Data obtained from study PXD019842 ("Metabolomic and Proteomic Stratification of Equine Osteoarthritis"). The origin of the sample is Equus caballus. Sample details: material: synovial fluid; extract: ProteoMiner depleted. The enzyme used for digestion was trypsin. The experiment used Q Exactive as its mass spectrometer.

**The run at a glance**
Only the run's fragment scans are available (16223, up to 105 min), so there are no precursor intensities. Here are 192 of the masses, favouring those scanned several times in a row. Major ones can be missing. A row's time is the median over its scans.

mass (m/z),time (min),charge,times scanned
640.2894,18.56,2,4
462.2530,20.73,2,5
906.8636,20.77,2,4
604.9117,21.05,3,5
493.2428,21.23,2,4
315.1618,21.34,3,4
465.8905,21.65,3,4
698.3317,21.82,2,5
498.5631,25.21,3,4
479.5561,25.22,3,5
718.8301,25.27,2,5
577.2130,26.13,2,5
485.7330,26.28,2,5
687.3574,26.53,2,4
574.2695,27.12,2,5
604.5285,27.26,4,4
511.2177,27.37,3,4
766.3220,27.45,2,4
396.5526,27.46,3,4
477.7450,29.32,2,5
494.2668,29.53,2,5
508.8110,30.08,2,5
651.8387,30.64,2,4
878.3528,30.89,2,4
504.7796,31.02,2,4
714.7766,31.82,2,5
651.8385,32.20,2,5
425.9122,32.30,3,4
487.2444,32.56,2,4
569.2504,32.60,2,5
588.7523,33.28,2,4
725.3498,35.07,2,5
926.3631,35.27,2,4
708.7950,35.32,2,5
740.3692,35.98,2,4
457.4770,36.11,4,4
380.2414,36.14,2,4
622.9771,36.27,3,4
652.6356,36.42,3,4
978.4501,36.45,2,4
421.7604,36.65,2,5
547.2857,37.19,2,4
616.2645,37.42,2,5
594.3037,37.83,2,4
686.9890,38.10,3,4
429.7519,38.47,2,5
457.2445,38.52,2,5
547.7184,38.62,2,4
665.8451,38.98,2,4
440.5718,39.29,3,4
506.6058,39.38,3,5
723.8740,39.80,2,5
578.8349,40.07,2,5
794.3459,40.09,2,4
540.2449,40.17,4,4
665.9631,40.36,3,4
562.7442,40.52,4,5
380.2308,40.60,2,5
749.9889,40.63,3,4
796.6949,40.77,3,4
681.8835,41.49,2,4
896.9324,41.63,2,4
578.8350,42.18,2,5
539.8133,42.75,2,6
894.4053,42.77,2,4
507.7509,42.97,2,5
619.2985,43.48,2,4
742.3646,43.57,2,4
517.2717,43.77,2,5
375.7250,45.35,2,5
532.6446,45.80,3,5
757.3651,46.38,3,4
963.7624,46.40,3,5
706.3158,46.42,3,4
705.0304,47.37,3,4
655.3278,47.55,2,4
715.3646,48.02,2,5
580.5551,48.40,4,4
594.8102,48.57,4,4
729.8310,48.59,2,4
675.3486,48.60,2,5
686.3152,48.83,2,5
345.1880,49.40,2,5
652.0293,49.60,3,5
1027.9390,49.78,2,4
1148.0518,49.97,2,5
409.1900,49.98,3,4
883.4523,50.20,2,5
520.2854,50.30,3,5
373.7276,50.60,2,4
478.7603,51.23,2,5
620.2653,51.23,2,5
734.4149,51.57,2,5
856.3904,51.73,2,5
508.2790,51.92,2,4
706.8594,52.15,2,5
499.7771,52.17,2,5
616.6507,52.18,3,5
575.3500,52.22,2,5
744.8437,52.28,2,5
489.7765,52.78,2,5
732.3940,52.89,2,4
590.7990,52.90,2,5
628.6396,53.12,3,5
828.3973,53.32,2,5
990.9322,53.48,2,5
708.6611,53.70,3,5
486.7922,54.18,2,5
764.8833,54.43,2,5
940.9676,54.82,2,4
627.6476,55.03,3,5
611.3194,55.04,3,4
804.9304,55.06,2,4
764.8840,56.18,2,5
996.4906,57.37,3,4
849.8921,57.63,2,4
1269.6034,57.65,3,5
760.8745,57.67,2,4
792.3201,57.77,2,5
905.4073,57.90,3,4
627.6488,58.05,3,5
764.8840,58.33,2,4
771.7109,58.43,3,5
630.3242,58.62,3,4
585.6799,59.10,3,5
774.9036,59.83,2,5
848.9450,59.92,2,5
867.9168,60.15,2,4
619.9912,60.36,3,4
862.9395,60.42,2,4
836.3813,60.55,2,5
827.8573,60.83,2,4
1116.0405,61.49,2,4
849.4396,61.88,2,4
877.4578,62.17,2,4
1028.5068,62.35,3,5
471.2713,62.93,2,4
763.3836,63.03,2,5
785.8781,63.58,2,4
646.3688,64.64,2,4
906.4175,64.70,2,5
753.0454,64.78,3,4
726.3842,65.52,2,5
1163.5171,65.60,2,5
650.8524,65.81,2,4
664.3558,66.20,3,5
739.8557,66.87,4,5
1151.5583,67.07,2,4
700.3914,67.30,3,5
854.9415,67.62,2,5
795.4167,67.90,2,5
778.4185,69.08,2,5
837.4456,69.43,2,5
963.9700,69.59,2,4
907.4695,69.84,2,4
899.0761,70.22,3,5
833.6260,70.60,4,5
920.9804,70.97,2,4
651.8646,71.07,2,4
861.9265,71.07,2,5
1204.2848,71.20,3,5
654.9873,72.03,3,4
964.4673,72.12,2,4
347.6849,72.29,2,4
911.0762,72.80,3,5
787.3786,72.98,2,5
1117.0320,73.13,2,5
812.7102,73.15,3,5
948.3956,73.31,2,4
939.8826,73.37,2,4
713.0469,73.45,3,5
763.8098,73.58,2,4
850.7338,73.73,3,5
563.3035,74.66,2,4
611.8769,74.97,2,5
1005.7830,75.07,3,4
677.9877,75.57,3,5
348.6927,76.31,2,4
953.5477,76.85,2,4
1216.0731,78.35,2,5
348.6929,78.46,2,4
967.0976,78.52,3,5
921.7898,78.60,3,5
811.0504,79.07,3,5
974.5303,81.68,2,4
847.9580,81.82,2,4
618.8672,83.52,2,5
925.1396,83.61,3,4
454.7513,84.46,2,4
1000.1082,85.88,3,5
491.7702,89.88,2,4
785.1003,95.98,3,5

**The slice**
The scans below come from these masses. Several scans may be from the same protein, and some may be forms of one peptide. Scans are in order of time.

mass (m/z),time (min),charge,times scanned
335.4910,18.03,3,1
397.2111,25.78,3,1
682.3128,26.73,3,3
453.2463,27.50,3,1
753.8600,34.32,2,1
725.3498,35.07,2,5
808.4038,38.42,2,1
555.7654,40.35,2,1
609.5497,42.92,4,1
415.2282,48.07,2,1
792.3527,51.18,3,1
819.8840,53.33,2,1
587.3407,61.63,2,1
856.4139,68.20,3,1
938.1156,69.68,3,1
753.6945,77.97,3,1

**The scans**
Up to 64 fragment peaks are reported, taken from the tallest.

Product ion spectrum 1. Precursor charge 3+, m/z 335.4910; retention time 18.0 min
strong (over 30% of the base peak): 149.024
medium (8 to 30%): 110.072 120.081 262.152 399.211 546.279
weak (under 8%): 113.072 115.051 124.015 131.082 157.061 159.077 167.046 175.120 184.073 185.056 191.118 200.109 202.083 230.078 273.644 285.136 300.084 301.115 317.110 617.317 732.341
Leading candidate: ASNDAFHSR [secure]
Labelled peaks: 175.120 = y1, 262.152 = y2, 399.211 = y3, 200.109 = y3++, 546.279 = y4, 273.644 = y4++, 617.317 = y5, 732.341 = y6, 159.077 = b2, 131.082 = a2, 301.115 = internal-NDA, 317.110 = internal-SND, 110.072 = imm H, 120.081 = imm F

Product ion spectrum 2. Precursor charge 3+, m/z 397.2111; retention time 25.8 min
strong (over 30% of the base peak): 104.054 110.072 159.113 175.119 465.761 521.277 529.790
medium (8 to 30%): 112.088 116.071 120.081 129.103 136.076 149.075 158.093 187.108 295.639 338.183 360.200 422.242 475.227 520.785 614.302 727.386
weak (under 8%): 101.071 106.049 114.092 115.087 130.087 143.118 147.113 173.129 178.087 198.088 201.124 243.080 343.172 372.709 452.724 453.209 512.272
Leading candidate: MQSVLRDNAR [secure]
Labelled peaks: 175.119 = y1, 360.200 = y3, 475.227 = y4, 372.709 = y6++, 422.242 = y7++, 465.761 = y8++, 529.790 = y9++, 158.093 = y1-NH3, 343.172 = y3-NH3, 614.302 = y5-NH3, 727.386 = y6-NH3, 520.785 = y9-H2O++, 521.277 = y9-NH3++, 243.080 = b2-NH3, 159.113 = internal-SV-CO, 187.108 = internal-SV, 101.071 = imm Q, 104.054 = imm M, 112.088 = imm R-NH3

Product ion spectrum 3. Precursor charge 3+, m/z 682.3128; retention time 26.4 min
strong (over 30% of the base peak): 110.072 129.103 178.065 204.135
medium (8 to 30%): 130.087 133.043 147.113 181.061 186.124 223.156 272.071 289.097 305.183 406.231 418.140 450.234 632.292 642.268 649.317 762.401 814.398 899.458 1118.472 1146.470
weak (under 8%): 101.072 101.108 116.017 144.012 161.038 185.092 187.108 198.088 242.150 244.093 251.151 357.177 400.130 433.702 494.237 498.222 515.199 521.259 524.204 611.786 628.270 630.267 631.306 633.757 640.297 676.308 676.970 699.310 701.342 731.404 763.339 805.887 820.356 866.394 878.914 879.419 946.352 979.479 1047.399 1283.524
Leading candidate: C[Carbamidomethyl]QEPC[Carbamidomethyl]RDTVHIQDTTGK [secure]
Labelled peaks: 147.113 = y1, 204.135 = y2, 305.183 = y3, 406.231 = y4, 521.259 = y5, 649.317 = y6, 762.401 = y7, 899.458 = y8, 450.234 = y8++, 814.398 = y14++, 878.914 = y15++, 289.097 = b2, 418.140 = b3, 946.352 = b7, 1047.399 = b8, 524.204 = b8++, 1146.470 = b9, 1283.524 = b10, 642.268 = b10++, 820.356 = b13++, 129.103 = y1-H2O, 130.087 = y1-NH3, 186.124 = y2-H2O, 187.108 = y2-NH3, 631.306 = y6-H2O, 632.292 = y6-NH3, 805.887 = y14-NH3++, 272.071 = b2-NH3, 400.130 = b3-H2O, 633.757 = b10-NH3++, 133.043 = a1, 1118.472 = a9, 676.308 = precursor-H2O+++, 223.156 = internal-HI-CO, 242.150 = internal-IQ, 244.093 = internal-QD, 251.151 = internal-HI, 357.177 = internal-IQD, 494.237 = internal-HIQD, 630.267 = internal-PC[Carbamidomethyl]RDT, 101.072 = imm Q, 101.108 = imm K, 110.072 = imm H, 879.419 = y15++ isotope

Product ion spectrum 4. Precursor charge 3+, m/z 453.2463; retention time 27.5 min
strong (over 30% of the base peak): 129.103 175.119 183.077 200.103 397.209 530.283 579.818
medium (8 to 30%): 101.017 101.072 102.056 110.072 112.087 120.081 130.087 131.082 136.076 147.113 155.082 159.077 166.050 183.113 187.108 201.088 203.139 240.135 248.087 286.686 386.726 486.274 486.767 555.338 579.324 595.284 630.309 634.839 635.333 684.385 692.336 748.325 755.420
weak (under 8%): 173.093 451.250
Leading candidate: AQVSAQ[Deamidated]AEQLRR [secure]
Labelled peaks: 175.119 = y1, 286.686 = y4++, 386.726 = y6++, 451.250 = y7++, 486.767 = y8++, 530.283 = y9++, 579.818 = y10++, 200.103 = b2, 555.338 = y4-NH3, 684.385 = y5-NH3, 755.420 = y6-NH3, 634.839 = y11-H2O++, 635.333 = y11-NH3++, 183.077 = b2-NH3, 131.082 = internal-SA-CO, 159.077 = internal-SA, 173.093 = internal-AQ[Deamidated]-CO, 187.108 = internal-VS, 201.088 = internal-AQ[Deamidated], 101.072 = imm Q, 102.056 = imm E, 112.087 = imm R-NH3

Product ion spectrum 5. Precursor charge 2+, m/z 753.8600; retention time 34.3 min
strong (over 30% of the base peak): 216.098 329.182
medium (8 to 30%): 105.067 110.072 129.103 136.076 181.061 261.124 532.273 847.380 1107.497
Leading candidate: SQLAPYAEDAQE[Carbamidomethyl]K [outside chance]
Labelled peaks: 532.273 = y4, 847.380 = y7, 1107.497 = y9, 216.098 = b2, 329.182 = b3, 129.103 = y1-H2O, 261.124 = internal-PY, 136.076 = imm Y

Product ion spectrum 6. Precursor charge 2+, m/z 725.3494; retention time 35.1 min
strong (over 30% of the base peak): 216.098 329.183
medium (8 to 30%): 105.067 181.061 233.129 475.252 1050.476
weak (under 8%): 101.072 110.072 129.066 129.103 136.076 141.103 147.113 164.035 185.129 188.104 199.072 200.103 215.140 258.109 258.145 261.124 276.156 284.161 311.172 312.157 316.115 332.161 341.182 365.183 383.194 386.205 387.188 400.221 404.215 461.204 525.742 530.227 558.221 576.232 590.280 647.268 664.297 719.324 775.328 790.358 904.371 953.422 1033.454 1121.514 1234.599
Leading candidate: SQLAPYAEDAQEK [secure]
Labelled peaks: 147.113 = y1, 276.156 = y2, 404.215 = y3, 475.252 = y4, 590.280 = y5, 719.324 = y6, 790.358 = y7, 953.422 = y8, 1050.476 = y9, 525.742 = y9++, 1121.514 = y10, 1234.599 = y11, 216.098 = b2, 329.183 = b3, 400.221 = b4, 129.103 = y1-H2O, 258.145 = y2-H2O, 386.205 = y3-H2O, 387.188 = y3-NH3, 1033.454 = y9-NH3, 199.072 = b2-NH3, 311.172 = b3-H2O, 312.157 = b3-NH3, 383.194 = b4-NH3, 188.104 = a2, 185.129 = internal-LA, 200.103 = internal-AQ, 233.129 = internal-PY-CO, 258.109 = internal-QE, 261.124 = internal-PY, 316.115 = internal-AED, 332.161 = internal-APY, 461.204 = internal-PYAE, 576.232 = internal-PYAED, 647.268 = internal-PYAEDA, 101.072 = imm Q, 136.076 = imm Y

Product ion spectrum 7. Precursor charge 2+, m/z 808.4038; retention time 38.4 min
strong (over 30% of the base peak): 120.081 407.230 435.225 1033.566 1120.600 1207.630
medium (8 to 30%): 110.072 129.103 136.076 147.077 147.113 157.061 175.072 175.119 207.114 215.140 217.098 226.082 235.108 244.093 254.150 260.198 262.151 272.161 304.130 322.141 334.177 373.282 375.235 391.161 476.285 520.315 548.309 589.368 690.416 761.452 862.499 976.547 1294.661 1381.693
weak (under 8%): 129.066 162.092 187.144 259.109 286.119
Leading candidate: FSSSSSGNTATLTISR [secure]
Labelled peaks: 175.119 = y1, 262.151 = y2, 375.235 = y3, 476.285 = y4, 589.368 = y5, 690.416 = y6, 761.452 = y7, 862.499 = y8, 976.547 = y9, 1033.566 = y10, 1120.600 = y11, 1207.630 = y12, 1294.661 = y13, 1381.693 = y14, 235.108 = b2, 322.141 = b3, 217.098 = b2-H2O, 304.130 = b3-H2O, 391.161 = b4-H2O, 207.114 = a2, 147.077 = internal-SS-CO, 157.061 = internal-SS-H2O, 175.072 = internal-SS, 187.144 = internal-TL-CO, 215.140 = internal-TL, 120.081 = imm F

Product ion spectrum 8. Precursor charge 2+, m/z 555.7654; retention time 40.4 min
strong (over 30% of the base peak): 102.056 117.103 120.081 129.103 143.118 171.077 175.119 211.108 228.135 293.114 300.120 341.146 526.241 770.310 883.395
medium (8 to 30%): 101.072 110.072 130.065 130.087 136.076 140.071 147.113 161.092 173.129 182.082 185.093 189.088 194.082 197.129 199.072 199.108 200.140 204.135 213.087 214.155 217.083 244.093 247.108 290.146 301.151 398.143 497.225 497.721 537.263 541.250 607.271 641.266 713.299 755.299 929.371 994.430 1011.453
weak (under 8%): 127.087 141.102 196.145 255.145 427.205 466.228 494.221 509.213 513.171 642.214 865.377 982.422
Leading candidate: VQLEDWNGK, carrying a sodium ion in place of a proton (+21.982 Da) at an undetermined site [probable]
Labelled peaks: 147.113 = y1, 204.135 = y2, 641.266 = y5, 770.310 = y6, 883.395 = y7, 1011.453 = y8, 228.135 = b2, 607.271 = b5, 129.103 = y1-H2O, 130.087 = y1-NH3, 301.151 = y3-NH3, 865.377 = y7-H2O, 994.430 = y8-NH3, 497.225 = y8-H2O++, 497.721 = y8-NH3++, 211.108 = b2-NH3, 200.140 = a2, 101.072 = imm Q, 102.056 = imm E

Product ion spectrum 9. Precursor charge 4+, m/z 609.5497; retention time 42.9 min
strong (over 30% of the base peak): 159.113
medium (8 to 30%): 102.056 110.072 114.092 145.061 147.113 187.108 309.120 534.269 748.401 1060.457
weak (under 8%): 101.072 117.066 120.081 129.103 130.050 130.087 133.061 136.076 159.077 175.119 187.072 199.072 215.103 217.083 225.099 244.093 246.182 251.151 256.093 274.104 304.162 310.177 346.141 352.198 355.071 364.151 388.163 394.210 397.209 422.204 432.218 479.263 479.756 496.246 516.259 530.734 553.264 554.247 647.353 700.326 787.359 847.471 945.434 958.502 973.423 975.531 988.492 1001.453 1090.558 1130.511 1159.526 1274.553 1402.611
Leading candidate: SVSGESGERLEDVDQVTLHSYK [secure]
Labelled peaks: 147.113 = y1, 310.177 = y2, 397.209 = y3, 534.269 = y4, 647.353 = y5, 748.401 = y6, 847.471 = y7, 975.531 = y8, 1090.558 = y9, 516.259 = y13+++, 988.492 = y17++, 187.108 = b2, 129.103 = y1-H2O, 130.087 = y1-NH3, 958.502 = y8-NH3, 479.263 = y8-H2O++, 479.756 = y8-NH3++, 159.113 = a2, 117.066 = internal-SG-CO, 145.061 = internal-SG, 159.077 = internal-GE-CO, 187.072 = internal-GE, 199.072 = internal-ES-H2O, 215.103 = internal-DV, 217.083 = internal-ES, 225.099 = internal-HS, 244.093 = internal-DQ, 251.151 = internal-LH, 256.093 = internal-SGE-H2O, 274.104 = internal-SGE, 352.198 = internal-TLH, 388.163 = internal-HSY, 101.072 = imm Q, 102.056 = imm E, 110.072 = imm H, 136.076 = imm Y

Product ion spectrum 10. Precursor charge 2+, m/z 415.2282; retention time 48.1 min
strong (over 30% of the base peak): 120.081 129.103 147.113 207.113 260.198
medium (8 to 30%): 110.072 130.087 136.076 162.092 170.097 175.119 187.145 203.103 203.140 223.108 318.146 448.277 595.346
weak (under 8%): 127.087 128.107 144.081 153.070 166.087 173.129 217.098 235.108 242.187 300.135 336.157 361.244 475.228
Leading candidate: SFFSTLK [secure]
Labelled peaks: 147.113 = y1, 260.198 = y2, 361.244 = y3, 448.277 = y4, 595.346 = y5, 235.108 = b2, 129.103 = y1-H2O, 130.087 = y1-NH3, 242.187 = y2-H2O, 217.098 = b2-H2O, 207.113 = a2, 318.146 = internal-FST-H2O, 336.157 = internal-FST, 120.081 = imm F

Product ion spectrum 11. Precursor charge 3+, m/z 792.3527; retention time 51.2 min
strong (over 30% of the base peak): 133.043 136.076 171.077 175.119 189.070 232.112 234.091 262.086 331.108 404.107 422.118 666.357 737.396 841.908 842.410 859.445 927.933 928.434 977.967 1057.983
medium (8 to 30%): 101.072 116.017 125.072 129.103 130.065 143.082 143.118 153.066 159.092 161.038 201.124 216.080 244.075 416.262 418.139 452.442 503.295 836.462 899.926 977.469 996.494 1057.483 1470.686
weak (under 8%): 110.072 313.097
Leading candidate: C[Carbamidomethyl]TC[Carbamidomethyl]VGN[Deamidated]GRGEWTC[Carbamidomethyl]VAYSQLR [probable]
Labelled peaks: 175.119 = y1, 416.262 = y3, 503.295 = y4, 666.357 = y5, 737.396 = y6, 836.462 = y7, 996.494 = y8, 841.908 = y14++, 927.933 = y16++, 977.469 = y17++, 1057.483 = y18++, 262.086 = b2, 422.118 = b3, 244.075 = b2-H2O, 404.107 = b3-H2O, 133.043 = a1, 234.091 = a2, 101.072 = imm Q, 136.076 = imm Y, 159.092 = imm W, 842.410 = y14++ isotope, 928.434 = y16++ isotope, 977.967 = y17++ isotope, 1057.983 = y18++ isotope

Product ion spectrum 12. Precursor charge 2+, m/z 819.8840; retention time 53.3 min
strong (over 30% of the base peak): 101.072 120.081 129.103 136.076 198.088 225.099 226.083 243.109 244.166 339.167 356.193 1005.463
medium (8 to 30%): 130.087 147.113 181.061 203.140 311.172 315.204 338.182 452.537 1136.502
Leading candidate: QNLFMGEDQFNAPK [secure]
Labelled peaks: 147.113 = y1, 244.166 = y2, 315.204 = y3, 1005.463 = y9, 1136.502 = y10, 243.109 = b2, 356.193 = b3, 129.103 = y1-H2O, 130.087 = y1-NH3, 225.099 = b2-H2O, 226.083 = b2-NH3, 338.182 = b3-H2O, 339.167 = b3-NH3, 101.072 = a1, 120.081 = imm F

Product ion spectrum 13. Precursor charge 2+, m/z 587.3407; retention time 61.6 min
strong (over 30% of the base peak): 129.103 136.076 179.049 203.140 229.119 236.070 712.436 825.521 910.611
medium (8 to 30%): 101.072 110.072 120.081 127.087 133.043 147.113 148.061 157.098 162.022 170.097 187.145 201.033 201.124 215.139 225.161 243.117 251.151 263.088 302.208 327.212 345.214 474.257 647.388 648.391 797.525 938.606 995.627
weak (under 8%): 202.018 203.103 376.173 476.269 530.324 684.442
Leading candidate: ITLRVELLGC[Carbamidomethyl] [secure]
Labelled peaks: 179.049 = y1, 236.070 = y2, 215.139 = b2, 712.436 = b6, 825.521 = b7, 938.606 = b8, 995.627 = b9, 187.145 = a2, 684.442 = a6, 797.525 = a7, 910.611 = a8, 133.043 = imm C(cam)

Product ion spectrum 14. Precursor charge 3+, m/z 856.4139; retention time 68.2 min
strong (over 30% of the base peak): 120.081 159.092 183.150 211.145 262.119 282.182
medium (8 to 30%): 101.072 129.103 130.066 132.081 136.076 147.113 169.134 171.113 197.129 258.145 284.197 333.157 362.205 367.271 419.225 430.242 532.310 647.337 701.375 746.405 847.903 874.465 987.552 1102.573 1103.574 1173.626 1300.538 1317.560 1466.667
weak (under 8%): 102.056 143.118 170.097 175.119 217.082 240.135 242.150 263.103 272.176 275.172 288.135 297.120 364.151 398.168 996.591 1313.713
Leading candidate: FNAWTAQSNSASEWLQVDLGSQK [secure]
Labelled peaks: 147.113 = y1, 275.172 = y2, 362.205 = y3, 419.225 = y4, 532.310 = y5, 647.337 = y6, 746.405 = y7, 874.465 = y8, 987.552 = y9, 1173.626 = y10, 262.119 = b2, 333.157 = b3, 129.103 = y1-H2O, 258.145 = y2-NH3, 143.118 = internal-LG-CO, 171.113 = internal-LG, 217.082 = internal-SE, 242.150 = internal-LQ, 288.135 = internal-WT, 101.072 = imm Q, 102.056 = imm E, 120.081 = imm F, 159.092 = imm W

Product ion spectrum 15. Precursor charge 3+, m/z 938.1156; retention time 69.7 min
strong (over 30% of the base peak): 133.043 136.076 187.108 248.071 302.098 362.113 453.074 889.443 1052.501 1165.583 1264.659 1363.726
Leading candidate: C[Carbamidomethyl]SNC[Carbamidomethyl]LETAVDGELVVLYDVNREEK [probable]
Labelled peaks: 889.443 = y7, 1052.501 = y8, 1165.583 = y9, 1264.659 = y10, 1363.726 = y11, 248.071 = b2, 362.113 = b3, 133.043 = a1, 302.098 = internal-DGE, 136.076 = imm Y

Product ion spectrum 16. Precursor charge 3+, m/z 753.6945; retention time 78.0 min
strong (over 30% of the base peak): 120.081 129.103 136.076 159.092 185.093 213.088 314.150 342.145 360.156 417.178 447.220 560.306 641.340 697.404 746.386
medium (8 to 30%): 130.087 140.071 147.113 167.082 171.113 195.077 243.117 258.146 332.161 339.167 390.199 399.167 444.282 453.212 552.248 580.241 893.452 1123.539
Leading candidate: [Delta:H(2)C(2)]-EGFGYLSPTGTTEFWLGNEK [probable]
Labelled peaks: 147.113 = y1, 390.199 = y3, 447.220 = y4, 560.306 = y5, 746.386 = y6, 893.452 = y7, 1123.539 = y9, 213.088 = b2, 360.156 = b3, 417.178 = b4, 580.241 = b5, 129.103 = y1-H2O, 130.087 = y1-NH3, 258.146 = y2-H2O, 195.077 = b2-H2O, 342.145 = b3-H2O, 399.167 = b4-H2O, 185.093 = a2, 332.161 = a3, 552.248 = a5, 171.113 = internal-LG, 120.081 = imm F, 136.076 = imm Y, 159.092 = imm W

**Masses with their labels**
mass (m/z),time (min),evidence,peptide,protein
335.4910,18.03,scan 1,ASNDAFHSR,CST3
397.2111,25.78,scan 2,MQSVLRDNAR,APOA4
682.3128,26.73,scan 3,C[Carbamidomethyl]QEPC[Carbamidomethyl]RDTVHIQDTTGK,FGG
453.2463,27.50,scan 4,AQVSAQ[Deamidated]AEQLRR,APOA4
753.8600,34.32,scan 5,SQLAPYAEDAQE[Carbamidomethyl]K (only a guess),"APOA4, if the peptide is right"
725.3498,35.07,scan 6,SQLAPYAEDAQEK,APOA4
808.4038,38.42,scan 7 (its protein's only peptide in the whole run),FSSSSSGNTATLTISR,Ig-like domain-containing protein (A0A3Q2I2H1) (rests on one peptide)
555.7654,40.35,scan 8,VQLEDWNGK with a sodium ion in place of a proton (+21.982 Da); the site is not settled,FGG
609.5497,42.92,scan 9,SVSGESGERLEDVDQVTLHSYK,ITIH2
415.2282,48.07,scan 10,SFFSTLK,APOA4
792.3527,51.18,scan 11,C[Carbamidomethyl]TC[Carbamidomethyl]VGN[Deamidated]GRGEWTC[Carbamidomethyl]VAYSQLR,FN1
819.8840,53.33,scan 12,QNLFMGEDQFNAPK,VNN1
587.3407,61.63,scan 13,ITLRVELLGC[Carbamidomethyl],MFGE8
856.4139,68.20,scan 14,FNAWTAQSNSASEWLQVDLGSQK,MFGE8
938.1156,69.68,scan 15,C[Carbamidomethyl]SNC[Carbamidomethyl]LETAVDGELVVLYDVNREEK,ITIH2
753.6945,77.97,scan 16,[Delta:H(2)C(2)]-EGFGYLSPTGTTEFWLGNEK,FGG

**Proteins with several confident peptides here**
- Scans 2, 4, 6 and 10: 4 peptides of Apolipoprotein A-IV (APOA4, A0A5F5PEE6). These scans cover residues 144-155, 164-173, 221-233 and 353-359 of its 381 residues. Scan 5 may belong here too.
- Scans 3, 8 and 16: 3 peptides of Fibrinogen gamma chain (FGG, F6W2Y1). These scans cover residues 161-177, 246-265 and 281-289 of its 444 residues.
- Scans 9 and 15: 2 peptides of Inter-alpha-trypsin inhibitor heavy chain 2 (ITIH2, F7DAF6). These scans cover residues 55-76 and 261-284 of its 946 residues.
- Scans 13 and 14: 2 peptides of Milk fat globule EGF and factor V/VIII domain containing (MFGE8, F7B0S3). These scans cover residues 391-413 and 494-503 of its 503 residues.